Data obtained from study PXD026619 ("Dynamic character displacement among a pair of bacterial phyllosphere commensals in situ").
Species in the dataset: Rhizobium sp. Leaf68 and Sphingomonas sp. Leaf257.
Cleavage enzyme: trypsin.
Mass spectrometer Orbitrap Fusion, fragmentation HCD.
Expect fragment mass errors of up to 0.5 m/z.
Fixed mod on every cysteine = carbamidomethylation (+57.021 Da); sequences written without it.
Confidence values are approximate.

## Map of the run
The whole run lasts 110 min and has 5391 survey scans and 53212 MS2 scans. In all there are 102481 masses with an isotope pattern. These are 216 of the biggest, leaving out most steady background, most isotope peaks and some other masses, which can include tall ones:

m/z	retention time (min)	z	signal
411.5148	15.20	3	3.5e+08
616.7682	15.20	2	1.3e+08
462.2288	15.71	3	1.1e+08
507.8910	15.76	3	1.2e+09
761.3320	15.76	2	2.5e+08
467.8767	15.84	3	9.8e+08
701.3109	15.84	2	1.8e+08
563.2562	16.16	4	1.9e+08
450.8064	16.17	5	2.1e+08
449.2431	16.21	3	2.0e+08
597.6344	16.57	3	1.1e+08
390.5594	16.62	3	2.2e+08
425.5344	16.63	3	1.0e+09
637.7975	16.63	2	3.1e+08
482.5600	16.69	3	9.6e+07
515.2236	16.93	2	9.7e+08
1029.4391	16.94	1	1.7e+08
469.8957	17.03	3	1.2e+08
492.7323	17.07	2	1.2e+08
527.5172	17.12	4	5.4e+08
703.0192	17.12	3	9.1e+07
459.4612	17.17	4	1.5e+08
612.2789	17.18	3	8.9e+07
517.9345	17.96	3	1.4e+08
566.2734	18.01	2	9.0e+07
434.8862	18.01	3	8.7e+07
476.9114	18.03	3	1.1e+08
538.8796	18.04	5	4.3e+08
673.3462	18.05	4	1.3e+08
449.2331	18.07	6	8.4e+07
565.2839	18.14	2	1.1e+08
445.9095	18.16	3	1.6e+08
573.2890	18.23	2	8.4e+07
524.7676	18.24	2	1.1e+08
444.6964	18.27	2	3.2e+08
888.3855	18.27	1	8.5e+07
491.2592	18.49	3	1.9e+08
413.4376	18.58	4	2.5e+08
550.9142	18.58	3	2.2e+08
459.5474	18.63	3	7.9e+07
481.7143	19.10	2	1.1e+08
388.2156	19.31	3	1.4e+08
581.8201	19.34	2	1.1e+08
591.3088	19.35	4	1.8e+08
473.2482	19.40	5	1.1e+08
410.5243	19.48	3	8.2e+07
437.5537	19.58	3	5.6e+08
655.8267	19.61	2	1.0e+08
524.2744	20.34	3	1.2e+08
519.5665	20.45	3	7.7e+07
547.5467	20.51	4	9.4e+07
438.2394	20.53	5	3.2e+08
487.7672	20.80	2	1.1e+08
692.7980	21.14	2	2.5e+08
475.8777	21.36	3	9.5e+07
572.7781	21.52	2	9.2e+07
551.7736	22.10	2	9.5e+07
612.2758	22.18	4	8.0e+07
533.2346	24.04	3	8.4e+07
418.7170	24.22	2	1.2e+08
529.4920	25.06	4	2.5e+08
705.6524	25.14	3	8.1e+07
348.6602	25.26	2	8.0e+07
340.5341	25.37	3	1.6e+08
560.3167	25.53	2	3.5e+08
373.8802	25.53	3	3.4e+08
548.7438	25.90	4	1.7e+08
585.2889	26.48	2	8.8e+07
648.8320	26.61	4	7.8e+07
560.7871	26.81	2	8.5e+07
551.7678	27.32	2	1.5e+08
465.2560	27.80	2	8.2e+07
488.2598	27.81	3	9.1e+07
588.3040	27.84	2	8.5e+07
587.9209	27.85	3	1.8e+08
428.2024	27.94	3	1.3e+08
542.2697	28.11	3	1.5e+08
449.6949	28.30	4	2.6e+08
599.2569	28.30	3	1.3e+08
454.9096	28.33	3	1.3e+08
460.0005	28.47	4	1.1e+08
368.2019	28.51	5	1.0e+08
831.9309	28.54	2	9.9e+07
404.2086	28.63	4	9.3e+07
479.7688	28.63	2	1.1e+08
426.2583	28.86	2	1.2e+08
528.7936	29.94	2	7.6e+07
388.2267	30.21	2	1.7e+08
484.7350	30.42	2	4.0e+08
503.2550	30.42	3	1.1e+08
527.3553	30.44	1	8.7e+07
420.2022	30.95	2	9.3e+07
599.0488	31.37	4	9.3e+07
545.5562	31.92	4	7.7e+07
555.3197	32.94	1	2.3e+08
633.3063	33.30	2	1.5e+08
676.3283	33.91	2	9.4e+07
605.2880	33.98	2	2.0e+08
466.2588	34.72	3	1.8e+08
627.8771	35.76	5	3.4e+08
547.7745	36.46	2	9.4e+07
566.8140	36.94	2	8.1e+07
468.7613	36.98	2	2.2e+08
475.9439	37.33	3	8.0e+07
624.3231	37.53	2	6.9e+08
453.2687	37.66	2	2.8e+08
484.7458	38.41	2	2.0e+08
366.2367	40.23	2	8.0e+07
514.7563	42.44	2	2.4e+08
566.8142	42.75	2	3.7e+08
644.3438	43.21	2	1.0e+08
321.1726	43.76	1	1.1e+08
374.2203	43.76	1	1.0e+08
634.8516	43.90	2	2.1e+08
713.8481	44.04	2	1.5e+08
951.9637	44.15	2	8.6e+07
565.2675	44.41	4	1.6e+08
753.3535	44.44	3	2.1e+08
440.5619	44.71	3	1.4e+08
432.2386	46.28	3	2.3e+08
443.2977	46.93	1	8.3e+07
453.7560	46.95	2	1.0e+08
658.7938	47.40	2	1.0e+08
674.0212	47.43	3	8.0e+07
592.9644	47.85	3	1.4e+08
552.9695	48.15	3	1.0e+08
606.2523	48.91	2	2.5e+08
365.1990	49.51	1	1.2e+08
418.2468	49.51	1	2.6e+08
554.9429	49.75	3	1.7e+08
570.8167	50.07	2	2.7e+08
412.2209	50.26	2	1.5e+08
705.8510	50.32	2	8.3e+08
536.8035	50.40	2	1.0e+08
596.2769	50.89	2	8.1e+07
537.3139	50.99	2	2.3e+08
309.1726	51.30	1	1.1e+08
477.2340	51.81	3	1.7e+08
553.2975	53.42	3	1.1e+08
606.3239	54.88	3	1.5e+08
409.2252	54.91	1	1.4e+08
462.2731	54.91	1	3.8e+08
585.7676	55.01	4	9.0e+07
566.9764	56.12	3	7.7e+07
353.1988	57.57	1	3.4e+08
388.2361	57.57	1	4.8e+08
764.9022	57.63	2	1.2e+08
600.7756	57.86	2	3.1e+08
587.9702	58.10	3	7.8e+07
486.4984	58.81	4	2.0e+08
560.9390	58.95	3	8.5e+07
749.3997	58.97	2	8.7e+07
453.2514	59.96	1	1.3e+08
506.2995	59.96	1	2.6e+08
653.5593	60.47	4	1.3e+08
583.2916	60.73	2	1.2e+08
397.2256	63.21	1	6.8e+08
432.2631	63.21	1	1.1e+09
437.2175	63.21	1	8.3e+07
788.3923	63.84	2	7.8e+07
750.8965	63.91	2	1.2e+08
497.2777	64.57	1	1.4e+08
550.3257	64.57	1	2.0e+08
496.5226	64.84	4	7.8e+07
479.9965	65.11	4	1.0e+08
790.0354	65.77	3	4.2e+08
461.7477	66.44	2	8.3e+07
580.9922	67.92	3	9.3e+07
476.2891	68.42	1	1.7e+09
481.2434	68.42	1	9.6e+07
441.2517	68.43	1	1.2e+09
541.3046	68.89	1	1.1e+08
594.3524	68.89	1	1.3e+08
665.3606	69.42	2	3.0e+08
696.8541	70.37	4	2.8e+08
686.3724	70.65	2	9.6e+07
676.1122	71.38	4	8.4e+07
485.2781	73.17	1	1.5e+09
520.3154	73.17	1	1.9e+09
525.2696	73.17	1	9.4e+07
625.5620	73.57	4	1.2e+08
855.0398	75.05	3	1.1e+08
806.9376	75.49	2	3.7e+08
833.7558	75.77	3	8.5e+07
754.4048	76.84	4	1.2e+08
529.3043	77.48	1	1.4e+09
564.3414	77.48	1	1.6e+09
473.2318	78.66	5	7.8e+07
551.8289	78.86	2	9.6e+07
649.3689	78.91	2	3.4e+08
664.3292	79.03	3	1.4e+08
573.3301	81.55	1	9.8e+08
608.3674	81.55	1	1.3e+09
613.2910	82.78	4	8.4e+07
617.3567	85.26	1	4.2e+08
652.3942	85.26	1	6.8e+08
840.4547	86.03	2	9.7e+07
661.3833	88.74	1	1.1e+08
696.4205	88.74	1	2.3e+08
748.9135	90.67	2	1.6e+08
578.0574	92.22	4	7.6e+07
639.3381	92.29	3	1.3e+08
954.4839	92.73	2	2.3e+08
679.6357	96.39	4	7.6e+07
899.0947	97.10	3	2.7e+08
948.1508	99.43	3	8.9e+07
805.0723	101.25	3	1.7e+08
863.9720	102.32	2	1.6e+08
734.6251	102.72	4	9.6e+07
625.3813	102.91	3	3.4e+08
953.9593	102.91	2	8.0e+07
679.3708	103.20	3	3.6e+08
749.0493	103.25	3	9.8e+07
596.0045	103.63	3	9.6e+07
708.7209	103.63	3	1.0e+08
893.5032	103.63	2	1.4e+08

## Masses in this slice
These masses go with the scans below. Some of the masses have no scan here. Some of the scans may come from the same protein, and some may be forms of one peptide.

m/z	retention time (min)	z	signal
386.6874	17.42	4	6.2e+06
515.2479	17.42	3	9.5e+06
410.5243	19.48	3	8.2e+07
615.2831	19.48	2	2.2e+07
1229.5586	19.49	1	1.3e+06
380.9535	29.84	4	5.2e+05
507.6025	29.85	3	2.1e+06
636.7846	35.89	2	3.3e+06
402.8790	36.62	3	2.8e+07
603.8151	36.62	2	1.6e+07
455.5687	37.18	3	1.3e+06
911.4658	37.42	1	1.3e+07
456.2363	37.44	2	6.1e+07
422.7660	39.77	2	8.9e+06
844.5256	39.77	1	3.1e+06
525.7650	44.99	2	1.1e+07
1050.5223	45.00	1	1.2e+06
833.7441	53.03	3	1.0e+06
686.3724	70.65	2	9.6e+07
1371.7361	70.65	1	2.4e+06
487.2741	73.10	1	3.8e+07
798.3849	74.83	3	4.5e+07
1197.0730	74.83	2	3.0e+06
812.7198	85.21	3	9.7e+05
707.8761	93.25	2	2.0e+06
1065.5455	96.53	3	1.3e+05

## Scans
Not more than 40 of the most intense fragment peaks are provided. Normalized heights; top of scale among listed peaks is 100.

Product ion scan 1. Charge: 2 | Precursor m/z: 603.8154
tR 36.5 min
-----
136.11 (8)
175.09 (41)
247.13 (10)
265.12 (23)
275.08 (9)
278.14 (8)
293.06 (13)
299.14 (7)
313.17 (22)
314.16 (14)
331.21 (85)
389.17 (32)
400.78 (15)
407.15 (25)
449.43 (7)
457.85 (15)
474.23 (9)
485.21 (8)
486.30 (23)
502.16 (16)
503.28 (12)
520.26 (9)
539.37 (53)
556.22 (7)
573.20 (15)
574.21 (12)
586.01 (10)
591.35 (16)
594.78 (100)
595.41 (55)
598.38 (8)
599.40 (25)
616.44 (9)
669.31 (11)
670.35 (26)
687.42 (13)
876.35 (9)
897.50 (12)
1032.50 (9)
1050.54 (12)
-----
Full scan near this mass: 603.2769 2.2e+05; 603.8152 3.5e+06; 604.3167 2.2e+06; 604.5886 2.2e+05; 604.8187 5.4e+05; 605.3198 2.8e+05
Annotation:
175.09  y1
331.21  y2
616.44  y5
687.42  y6
400.78  y7(2+)
457.85  y8(2+)
539.37  y9(2+)
293.06  b2
407.15  b3
520.26  b4
591.35  b5
876.35  b8
1032.50  b9
313.17  y2-H2O
485.21  y4-H2O
486.30  y4-NH3
598.38  y5-H2O
599.40  y5-NH3
669.31  y6-H2O
670.35  y6-NH3
897.50  y8-NH3
275.08  b2-H2O
389.17  b3-H2O
502.16  b4-H2O
573.20  b5-H2O
265.12  a2
594.78  precursor-H2O(2+)
136.11  imm Y
Best match: EYNLALGDRR (99%)

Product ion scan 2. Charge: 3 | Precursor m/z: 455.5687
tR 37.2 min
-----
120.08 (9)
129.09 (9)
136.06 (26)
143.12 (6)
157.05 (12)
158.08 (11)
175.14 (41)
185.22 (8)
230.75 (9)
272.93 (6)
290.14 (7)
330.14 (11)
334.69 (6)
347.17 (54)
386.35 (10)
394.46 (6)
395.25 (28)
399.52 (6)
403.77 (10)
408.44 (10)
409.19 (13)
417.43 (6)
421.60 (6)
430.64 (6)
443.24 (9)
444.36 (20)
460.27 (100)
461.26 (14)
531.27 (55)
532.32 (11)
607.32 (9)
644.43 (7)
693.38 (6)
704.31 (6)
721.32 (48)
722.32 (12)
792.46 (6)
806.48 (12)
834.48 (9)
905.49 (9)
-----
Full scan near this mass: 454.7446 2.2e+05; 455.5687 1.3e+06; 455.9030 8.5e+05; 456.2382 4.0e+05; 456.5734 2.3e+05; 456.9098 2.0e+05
Annotation:
175.14  y1
290.14  y2
347.17  y3
460.27  y4
230.75  y4(2+)
531.27  y5
644.43  y6
607.32  b5
721.32  b6
834.48  b7
905.49  b8
157.05  y1-H2O
330.14  y3-NH3
443.24  y4-NH3
704.31  b6-NH3
693.38  a6
409.19  b7-NH3(2+) or b7-H2O(2+)
444.36  b8-H2O(2+) or b4
136.06  imm Y
532.32  y5 iso1
722.32  b6 iso1
Best match: GTREYNLALGDR (99%)

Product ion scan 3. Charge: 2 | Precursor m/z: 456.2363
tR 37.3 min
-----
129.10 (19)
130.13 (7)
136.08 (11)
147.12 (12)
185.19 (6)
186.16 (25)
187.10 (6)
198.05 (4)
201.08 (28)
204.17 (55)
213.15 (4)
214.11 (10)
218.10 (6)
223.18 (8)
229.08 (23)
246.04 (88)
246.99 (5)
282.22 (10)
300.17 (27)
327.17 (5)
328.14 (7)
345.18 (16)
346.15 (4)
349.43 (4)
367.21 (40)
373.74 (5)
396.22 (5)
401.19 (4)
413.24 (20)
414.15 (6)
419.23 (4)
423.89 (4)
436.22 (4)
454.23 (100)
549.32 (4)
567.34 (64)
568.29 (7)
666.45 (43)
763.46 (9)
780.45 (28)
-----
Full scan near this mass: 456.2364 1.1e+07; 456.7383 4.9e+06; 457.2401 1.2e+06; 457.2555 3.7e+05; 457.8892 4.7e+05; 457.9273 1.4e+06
Annotation:
147.12  y1
204.17  y2
367.21  y3
454.23  y4
567.34  y5
666.45  y6
780.45  y7
246.04  b2
345.18  b3
129.10  y1-H2O
186.16  y2-H2O
436.22  y4-H2O
549.32  y5-H2O
763.46  y7-NH3
229.08  b2-NH3
327.17  b3-H2O
328.14  b3-NH3
218.10  a2
136.08  imm Y
568.29  y5 iso1
Best match: MNVISYGK (99%)

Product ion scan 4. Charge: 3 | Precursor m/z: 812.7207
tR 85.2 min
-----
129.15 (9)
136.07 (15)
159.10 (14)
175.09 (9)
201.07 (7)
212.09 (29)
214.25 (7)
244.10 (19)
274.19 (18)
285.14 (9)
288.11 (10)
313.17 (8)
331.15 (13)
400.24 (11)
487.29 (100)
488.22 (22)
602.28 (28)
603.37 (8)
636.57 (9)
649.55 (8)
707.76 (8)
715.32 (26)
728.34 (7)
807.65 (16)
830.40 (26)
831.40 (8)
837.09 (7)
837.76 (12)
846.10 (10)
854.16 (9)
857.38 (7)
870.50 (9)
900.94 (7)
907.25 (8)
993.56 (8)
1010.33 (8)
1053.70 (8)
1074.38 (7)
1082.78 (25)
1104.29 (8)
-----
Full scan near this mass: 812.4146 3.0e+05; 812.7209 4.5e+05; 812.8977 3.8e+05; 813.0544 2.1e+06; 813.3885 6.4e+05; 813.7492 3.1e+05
Annotation:
175.09  y1
487.29  y4
602.28  y5
715.32  y6
830.40  y7
993.56  y8
846.10  y14(2+)
1010.33  y17(2+)
1053.70  y18(2+)
1104.29  y19(2+)
331.15  b3
837.09  y14-H2O(2+)
212.09  b2-H2O
313.17  b3-H2O
400.24  b4-H2O
728.34  b7-H2O
649.55  b12-H2O(2+)
244.10  y2-H2O or y4(2+)
136.07  imm Y
488.22  y4 iso1
603.37  y5 iso1
831.40  y7 iso1
Best match: (carb)-SVTSNTIHFGLDQYDIDPQSR (90%)

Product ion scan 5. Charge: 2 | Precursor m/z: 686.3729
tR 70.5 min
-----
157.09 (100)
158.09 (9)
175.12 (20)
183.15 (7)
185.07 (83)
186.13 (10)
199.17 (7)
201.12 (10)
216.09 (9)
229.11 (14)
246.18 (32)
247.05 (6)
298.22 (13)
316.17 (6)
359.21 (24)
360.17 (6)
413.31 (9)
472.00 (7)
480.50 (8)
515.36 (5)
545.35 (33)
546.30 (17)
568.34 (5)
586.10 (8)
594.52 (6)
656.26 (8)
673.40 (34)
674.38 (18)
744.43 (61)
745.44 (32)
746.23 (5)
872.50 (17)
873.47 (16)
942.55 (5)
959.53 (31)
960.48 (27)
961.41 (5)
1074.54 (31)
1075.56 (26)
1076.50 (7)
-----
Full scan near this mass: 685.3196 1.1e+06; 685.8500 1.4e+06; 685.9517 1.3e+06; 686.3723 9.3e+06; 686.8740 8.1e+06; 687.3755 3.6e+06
Annotation:
175.12  y1
246.18  y2
359.21  y3
545.35  y4
673.40  y5
744.43  y6
872.50  y7
959.53  y8
480.50  y8(2+)
1074.54  y9
594.52  y10(2+)
185.07  b2
298.22  b3
413.31  b4
229.11  y2-NH3
656.26  y5-NH3
942.55  y8-NH3
157.09  a2 or y1-H2O
360.17  y3 iso1
674.38  y5 iso1
745.44  y6 iso1
1075.56  y9 iso1
Best match: AILDSQAQWLAR (99%)

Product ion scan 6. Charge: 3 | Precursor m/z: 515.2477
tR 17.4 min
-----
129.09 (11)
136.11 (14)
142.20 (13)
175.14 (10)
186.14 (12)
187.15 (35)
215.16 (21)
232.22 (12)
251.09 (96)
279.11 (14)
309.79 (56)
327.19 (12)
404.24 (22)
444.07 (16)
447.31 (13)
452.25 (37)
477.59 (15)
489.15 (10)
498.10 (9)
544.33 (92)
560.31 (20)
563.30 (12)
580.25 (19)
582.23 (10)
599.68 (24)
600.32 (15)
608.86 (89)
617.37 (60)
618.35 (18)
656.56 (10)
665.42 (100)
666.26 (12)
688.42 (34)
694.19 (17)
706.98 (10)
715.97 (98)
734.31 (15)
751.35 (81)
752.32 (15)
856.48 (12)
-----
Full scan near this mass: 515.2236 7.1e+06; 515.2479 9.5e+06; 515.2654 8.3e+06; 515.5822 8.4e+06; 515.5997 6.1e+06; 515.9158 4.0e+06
Annotation:
175.14  y1
489.15  y4
309.79  y5(2+)
447.31  y7(2+)
544.33  y9(2+)
608.86  y10(2+)
665.42  y11(2+)
444.07  y11(3+)
715.97  y12(2+)
215.16  b2
706.98  y12-H2O(2+)
187.15  a2
Best match: ITIEGHCDERGTR (99%)

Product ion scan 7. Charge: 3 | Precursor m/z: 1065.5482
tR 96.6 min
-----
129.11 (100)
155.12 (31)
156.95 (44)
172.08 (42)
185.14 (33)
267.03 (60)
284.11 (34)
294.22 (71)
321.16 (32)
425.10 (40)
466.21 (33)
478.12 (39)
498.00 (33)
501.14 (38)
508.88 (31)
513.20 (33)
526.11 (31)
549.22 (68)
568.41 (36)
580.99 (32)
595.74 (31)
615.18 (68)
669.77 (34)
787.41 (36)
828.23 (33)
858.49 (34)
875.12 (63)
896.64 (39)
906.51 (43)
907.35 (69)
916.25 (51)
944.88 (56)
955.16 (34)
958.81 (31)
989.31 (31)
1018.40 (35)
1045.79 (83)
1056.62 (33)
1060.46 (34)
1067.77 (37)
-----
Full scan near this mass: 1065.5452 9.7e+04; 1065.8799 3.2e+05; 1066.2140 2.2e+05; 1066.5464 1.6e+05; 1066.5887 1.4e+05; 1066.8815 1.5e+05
Annotation: nothing assigned
Best match: unknown

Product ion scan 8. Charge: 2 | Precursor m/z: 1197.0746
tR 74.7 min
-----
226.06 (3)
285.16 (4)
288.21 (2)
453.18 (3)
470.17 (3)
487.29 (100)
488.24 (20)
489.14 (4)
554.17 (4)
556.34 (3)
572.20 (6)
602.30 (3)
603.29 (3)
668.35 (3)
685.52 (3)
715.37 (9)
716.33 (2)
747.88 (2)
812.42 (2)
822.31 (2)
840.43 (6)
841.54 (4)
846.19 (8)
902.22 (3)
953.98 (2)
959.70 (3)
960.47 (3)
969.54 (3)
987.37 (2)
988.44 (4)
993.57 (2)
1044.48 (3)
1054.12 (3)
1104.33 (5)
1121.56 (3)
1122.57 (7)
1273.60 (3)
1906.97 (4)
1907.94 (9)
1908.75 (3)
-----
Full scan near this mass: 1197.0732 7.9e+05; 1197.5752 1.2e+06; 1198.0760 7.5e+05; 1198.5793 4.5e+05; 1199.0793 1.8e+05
Against scan 4, the neutral mass is about 43.01 Da lighter. Recurring here: scan 4's y4, y5, y6, y8 and y14(2+). Shifted by that mass: scan 4's b3 to 288.21.
Annotation:
487.29  y4
602.30  y5
715.37  y6
993.57  y8
1121.56  y9
846.19  y14(2+)
288.21  b3
840.43  b8
987.37  b9
1044.48  b10
1906.97  b17
953.98  b17(2+)
470.17  y4-NH3
572.20  b6-H2O
822.31  b8-H2O
969.54  b9-H2O
488.24  y4 iso1
716.33  y6 iso1
841.54  b8 iso1
Best match: SVTSNTIHFGLDQYDIDPQSR (99%)

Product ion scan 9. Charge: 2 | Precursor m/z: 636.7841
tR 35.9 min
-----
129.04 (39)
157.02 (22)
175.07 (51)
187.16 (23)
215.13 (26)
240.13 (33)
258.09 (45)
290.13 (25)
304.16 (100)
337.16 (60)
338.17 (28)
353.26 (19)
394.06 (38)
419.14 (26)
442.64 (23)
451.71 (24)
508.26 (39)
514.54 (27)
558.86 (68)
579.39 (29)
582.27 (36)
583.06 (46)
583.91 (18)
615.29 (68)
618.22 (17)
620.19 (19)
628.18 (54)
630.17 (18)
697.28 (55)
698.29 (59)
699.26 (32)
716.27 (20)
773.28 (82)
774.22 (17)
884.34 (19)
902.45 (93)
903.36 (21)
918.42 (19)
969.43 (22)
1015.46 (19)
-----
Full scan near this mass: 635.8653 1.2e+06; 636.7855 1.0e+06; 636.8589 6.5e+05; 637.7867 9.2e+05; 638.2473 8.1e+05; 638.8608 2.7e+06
Annotation:
175.07  y1
304.16  y2
419.14  y3
579.39  y4
716.27  y5
773.28  y6
902.45  y7
451.71  y7(2+)
1015.46  y8
508.26  y8(2+)
558.86  y9(2+)
157.02  b1
258.09  b2
969.43  b8
884.34  y7-H2O
442.64  y7-H2O(2+)
240.13  b2-H2O
353.26  b3-H2O
129.04  a1
774.22  y6 iso1
903.36  y7 iso1
Best match: (carb)-ITIEGHCDER (85%)

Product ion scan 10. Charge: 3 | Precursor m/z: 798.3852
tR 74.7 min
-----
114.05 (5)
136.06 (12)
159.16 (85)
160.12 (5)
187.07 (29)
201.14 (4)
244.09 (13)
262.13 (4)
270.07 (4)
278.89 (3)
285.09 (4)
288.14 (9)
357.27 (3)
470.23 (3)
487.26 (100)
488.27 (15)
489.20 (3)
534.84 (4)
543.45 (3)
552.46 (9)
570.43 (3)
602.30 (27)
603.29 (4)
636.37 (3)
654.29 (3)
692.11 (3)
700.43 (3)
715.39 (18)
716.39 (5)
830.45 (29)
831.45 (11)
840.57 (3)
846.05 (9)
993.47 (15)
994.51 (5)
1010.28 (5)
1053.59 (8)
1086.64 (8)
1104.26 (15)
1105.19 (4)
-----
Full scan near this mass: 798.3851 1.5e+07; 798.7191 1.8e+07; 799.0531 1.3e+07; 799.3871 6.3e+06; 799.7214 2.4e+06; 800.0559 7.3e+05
Same neutral mass as scan 8, in a different charge state and at about the same time. The peaks in common include that scan's b3, b8, y4, y5, y6, y8 and y14(2+).
Annotation:
262.13  y2
487.26  y4
602.30  y5
715.39  y6
830.45  y7
993.47  y8
846.05  y14(2+)
1010.28  y17(2+)
1053.59  y18(2+)
1104.26  y19(2+)
187.07  b2
288.14  b3
840.57  b8
470.23  y4-NH3
270.07  b3-H2O
357.27  b4-H2O
570.43  b11-H2O(2+)
159.16  a2
244.09  y2-H2O or y4(2+)
136.06  imm Y
488.27  y4 iso1
603.29  y5 iso1
716.39  y6 iso1
831.45  y7 iso1
994.51  y8 iso1
Best match: SVTSNTIHFGLDQYDIDPQSR (99%)

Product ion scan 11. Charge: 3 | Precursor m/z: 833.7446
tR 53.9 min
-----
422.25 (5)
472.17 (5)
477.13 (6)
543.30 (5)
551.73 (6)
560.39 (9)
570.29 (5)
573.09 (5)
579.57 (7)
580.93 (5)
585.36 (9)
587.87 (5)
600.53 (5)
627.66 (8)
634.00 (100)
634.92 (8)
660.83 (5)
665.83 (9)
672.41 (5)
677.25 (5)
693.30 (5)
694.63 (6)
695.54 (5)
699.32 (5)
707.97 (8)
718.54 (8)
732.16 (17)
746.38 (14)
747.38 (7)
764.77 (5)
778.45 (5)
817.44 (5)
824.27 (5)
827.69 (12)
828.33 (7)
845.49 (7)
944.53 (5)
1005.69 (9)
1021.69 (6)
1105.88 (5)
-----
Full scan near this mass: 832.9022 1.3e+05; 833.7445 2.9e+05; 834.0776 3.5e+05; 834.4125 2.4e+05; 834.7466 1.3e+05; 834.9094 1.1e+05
Annotation: nothing assigned
Best match: unassigned

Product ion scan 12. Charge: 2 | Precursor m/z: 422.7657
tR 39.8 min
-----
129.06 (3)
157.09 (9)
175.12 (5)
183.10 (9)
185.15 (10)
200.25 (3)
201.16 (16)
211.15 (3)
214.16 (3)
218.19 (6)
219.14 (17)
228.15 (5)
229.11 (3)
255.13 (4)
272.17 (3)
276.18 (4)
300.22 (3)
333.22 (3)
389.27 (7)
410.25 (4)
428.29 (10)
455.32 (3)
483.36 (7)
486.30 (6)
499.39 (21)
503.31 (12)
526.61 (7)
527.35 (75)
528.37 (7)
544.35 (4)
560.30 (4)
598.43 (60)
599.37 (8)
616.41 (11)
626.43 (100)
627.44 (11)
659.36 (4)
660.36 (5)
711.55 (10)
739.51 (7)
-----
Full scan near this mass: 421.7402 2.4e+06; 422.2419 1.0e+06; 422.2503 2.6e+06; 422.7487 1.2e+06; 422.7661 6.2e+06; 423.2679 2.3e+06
Annotation:
219.14  y2
228.15  b2
428.29  b4
527.35  b5
626.43  b6
739.51  b7
201.16  y2-H2O
300.22  y3-H2O
211.15  b2-NH3
410.25  b4-H2O
129.06  a1
200.25  a2
499.39  a5
598.43  a6
711.55  a7
528.37  b5 iso1
627.44  b6 iso1
Best match: RAVTVVLS (85%)

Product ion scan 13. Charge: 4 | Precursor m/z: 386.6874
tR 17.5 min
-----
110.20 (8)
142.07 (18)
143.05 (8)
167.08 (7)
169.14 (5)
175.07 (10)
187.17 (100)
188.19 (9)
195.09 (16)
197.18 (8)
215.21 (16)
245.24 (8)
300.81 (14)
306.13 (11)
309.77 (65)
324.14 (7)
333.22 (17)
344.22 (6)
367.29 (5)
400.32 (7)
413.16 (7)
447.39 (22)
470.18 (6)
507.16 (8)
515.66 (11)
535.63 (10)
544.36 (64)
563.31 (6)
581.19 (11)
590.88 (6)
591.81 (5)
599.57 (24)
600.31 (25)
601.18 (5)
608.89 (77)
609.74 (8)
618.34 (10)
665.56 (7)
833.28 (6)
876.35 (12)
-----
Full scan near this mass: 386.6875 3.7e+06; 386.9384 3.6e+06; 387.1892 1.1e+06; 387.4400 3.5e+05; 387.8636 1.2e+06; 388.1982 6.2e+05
The same neutral mass as scan 6, at another charge and at about the same time. The peaks in common include that scan's b2, y1, y5(2+), y7(2+), y9(2+), y10(2+) and y11(2+).
Annotation:
175.07  y1
333.22  y3
167.08  y3(2+)
618.34  y5
309.77  y5(2+)
367.29  y6(2+)
447.39  y7(2+)
515.66  y8(2+)
544.36  y9(2+)
608.89  y10(2+)
665.56  y11(2+)
215.21  b2
876.35  y7-NH3
197.18  b2-H2O
187.17  a2
110.20  imm H
Best match: ITIEGHCDERGTR (99%)

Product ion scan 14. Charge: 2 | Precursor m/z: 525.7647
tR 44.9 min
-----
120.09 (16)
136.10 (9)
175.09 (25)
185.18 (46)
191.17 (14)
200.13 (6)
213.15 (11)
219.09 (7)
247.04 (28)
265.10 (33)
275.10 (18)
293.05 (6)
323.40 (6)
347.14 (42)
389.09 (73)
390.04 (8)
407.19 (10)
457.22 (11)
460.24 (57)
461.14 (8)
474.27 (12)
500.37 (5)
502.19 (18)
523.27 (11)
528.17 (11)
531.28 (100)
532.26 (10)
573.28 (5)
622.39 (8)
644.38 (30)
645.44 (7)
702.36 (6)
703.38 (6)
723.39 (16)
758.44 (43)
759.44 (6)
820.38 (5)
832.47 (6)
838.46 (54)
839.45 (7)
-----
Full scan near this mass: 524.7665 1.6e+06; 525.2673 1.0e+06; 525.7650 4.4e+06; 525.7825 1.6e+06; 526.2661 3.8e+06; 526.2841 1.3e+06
Against scan 1, the neutral mass is about 156.10 Da lighter. The peaks in common include that scan's b2, b3 and y1. Moved by the same mass: that scan's y5 to 460.24 (y4 here), y6 to 531.28 (y5 here).
Annotation:
175.09  y1
347.14  y3
460.24  y4
531.28  y5
644.38  y6
758.44  y7
293.05  b2
407.19  b3
275.10  b2-H2O
389.09  b3-H2O
502.19  b4-H2O
573.28  b5-H2O
265.10  a2
136.10  imm Y
461.14  y4 iso1
532.26  y5 iso1
645.44  y6 iso1
759.44  y7 iso1
Best match: EYNLALGDR (99%)

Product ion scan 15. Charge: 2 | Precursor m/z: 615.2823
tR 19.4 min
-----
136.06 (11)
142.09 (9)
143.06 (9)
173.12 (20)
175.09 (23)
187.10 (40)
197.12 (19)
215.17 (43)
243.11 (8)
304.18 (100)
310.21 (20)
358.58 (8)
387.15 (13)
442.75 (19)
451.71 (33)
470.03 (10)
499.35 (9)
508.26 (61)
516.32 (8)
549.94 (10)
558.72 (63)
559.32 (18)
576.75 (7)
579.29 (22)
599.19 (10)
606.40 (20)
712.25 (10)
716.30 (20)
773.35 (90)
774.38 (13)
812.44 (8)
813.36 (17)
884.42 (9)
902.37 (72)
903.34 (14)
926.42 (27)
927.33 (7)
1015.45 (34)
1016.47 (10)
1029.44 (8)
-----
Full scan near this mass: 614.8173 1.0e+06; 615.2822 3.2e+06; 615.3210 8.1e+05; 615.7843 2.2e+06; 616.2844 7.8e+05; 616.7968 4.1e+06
Against scan 9, the neutral mass is about 43.00 Da lighter. Recurring here: that scan's y4, y5, y6, y7, y7(2+), y8, y8(2+) and y9(2+). Moved by the same mass: scan 9's b2 to 215.17, b8 to 926.42.
Annotation:
175.09  y1
304.18  y2
579.29  y4
716.30  y5
358.58  y5(2+)
773.35  y6
387.15  y6(2+)
902.37  y7
451.71  y7(2+)
1015.45  y8
508.26  y8(2+)
558.72  y9(2+)
215.17  b2
926.42  b8
884.42  y7-H2O
442.75  y7-H2O(2+)
499.35  y8-H2O(2+)
549.94  y9-H2O(2+)
197.12  b2-H2O
310.21  b3-H2O
187.10  a2
606.40  precursor-H2O(2+)
774.38  y6 iso1
903.34  y7 iso1
927.33  b8 iso1
1016.47  y8 iso1
Best match: ITIEGHCDER (99%)

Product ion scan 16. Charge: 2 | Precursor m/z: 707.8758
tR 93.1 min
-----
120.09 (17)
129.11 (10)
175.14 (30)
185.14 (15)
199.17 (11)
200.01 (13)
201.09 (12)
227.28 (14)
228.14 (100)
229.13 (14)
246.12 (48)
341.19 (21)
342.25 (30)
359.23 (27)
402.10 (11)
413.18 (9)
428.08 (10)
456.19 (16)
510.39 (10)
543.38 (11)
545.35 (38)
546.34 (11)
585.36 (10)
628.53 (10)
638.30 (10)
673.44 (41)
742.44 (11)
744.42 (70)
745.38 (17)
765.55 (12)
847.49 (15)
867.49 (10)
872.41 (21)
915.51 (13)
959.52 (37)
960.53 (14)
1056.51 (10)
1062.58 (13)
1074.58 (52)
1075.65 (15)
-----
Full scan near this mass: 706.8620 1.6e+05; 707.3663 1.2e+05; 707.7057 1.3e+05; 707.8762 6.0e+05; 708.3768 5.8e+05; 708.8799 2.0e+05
Relative to scan 5, this peptide measures about 43.01 Da heavier. Shared peaks include scan 5's y2, y3, y4, y5, y6, y7, y8 and y9. Shifted by that mass: scan 5's b2 to 228.14, b3 to 341.19, b4 to 456.19.
Annotation:
175.14  y1
246.12  y2
359.23  y3
545.35  y4
673.44  y5
744.42  y6
872.41  y7
959.52  y8
1074.58  y9
228.14  b2
341.19  b3
456.19  b4
543.38  b5
742.44  b7
1056.51  b9
342.25  y3-NH3
200.01  a2
546.34  y4 iso1
745.38  y6 iso1
960.53  y8 iso1
1075.65  y9 iso1
Best match: (carb)-AILDSQAQWLAR (90%)

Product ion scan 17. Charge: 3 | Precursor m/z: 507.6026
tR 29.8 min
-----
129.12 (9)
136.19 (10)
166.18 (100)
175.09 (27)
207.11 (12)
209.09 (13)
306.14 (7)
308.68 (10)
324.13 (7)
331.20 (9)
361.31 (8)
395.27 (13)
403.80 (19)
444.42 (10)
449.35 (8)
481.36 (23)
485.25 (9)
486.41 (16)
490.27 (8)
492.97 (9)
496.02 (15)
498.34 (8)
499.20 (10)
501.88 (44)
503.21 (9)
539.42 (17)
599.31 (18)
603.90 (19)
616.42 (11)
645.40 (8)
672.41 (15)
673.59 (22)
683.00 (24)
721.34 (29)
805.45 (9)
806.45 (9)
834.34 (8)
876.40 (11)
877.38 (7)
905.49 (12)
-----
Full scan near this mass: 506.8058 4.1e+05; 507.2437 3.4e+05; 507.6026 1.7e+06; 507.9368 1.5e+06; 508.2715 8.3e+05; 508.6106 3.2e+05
Compared with scan 2, the neutral mass is about 156.10 Da heavier. Recurring here: that scan's b6, b7, b8 and y1. Moved by the same mass, divided by the ion's charge: that scan's y3 to 503.21 (y4 here), y4 to 616.42 (y5 here), y4(2+) to 308.68 (y5(2+) here).
Annotation:
175.09  y1
331.20  y2
166.18  y2(2+)
503.21  y4
616.42  y5
308.68  y5(2+)
539.42  y9(2+)
603.90  y10(2+)
721.34  b6
361.31  b6(2+)
834.34  b7
905.49  b8
485.25  y4-H2O
444.42  b8-H2O(2+) or b4
501.88  precursor-H2O(3+)
136.19  imm Y
Best match: GTREYNLALGDRR (99%)

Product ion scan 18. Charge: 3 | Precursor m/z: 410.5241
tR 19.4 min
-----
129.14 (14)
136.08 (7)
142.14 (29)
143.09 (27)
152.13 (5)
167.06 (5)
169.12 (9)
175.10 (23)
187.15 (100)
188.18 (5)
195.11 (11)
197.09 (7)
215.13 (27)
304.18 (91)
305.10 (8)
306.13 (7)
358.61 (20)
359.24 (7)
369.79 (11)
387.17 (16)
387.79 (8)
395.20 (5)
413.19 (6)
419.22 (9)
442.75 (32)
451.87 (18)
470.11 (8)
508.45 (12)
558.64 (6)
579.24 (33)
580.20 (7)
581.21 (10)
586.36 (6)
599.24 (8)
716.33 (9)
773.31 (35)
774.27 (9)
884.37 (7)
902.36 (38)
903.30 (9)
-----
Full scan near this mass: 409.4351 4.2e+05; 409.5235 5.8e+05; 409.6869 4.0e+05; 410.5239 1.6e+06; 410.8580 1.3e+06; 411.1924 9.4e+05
The same neutral mass as scan 15, in a different charge state and at about the same time. The peaks in common include that scan's y5, y5(2+), y6, y6(2+), y7, y7(2+), y8(2+) and y9(2+).
Annotation:
175.10  y1
304.18  y2
419.22  y3
579.24  y4
716.33  y5
358.61  y5(2+)
773.31  y6
387.17  y6(2+)
902.36  y7
451.87  y7(2+)
508.45  y8(2+)
558.64  y9(2+)
215.13  b2
884.37  y7-H2O
442.75  y7-H2O(2+)
197.09  b2-H2O
187.15  a2
580.20  y4 iso1
774.27  y6 iso1
903.30  y7 iso1
Best match: ITIEGHCDER (99%)

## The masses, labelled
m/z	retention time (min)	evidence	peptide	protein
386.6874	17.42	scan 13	ITIEGHCDERGTR	pal
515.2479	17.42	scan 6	ITIEGHCDERGTR	pal
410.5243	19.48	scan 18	ITIEGHCDER	pal
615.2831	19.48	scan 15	ITIEGHCDER	pal
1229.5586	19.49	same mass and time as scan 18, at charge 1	ITIEGHCDER	pal
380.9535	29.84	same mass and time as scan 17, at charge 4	GTREYNLALGDRR	pal
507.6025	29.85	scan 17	GTREYNLALGDRR	pal
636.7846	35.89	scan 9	(carb)-ITIEGHCDER	pal
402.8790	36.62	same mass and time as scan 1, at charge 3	EYNLALGDRR	pal
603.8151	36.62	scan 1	EYNLALGDRR	pal
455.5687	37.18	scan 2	GTREYNLALGDR	pal
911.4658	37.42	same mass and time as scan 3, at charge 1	MNVISYGK	pal
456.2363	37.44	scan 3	MNVISYGK	pal
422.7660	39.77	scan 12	RAVTVVLS	pal
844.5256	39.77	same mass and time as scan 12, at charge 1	RAVTVVLS	pal
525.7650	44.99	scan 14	EYNLALGDR	pal
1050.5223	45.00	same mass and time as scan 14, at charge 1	EYNLALGDR	pal
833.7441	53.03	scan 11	not assigned	-
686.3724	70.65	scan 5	AILDSQAQWLAR	pal
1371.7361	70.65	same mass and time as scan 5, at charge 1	AILDSQAQWLAR	pal
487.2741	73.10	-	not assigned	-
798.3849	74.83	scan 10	SVTSNTIHFGLDQYDIDPQSR	pal
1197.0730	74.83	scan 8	SVTSNTIHFGLDQYDIDPQSR	pal
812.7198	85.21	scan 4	(carb)-SVTSNTIHFGLDQYDIDPQSR	pal
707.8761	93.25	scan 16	(carb)-AILDSQAQWLAR	pal
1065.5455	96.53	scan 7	not assigned	-

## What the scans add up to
- Scans 1, 2, 3, 4, 5, 6, 8, 9, 10, 12, 13, 14, 15, 16, 17 and 18: 10 peptides of Peptidoglycan-associated lipoprotein (pal, A0ABU5LV35, Sphingomonas sanguinis). These scans cover residues 64-96, 102-124, 142-149 and 167-174 of its 174 residues.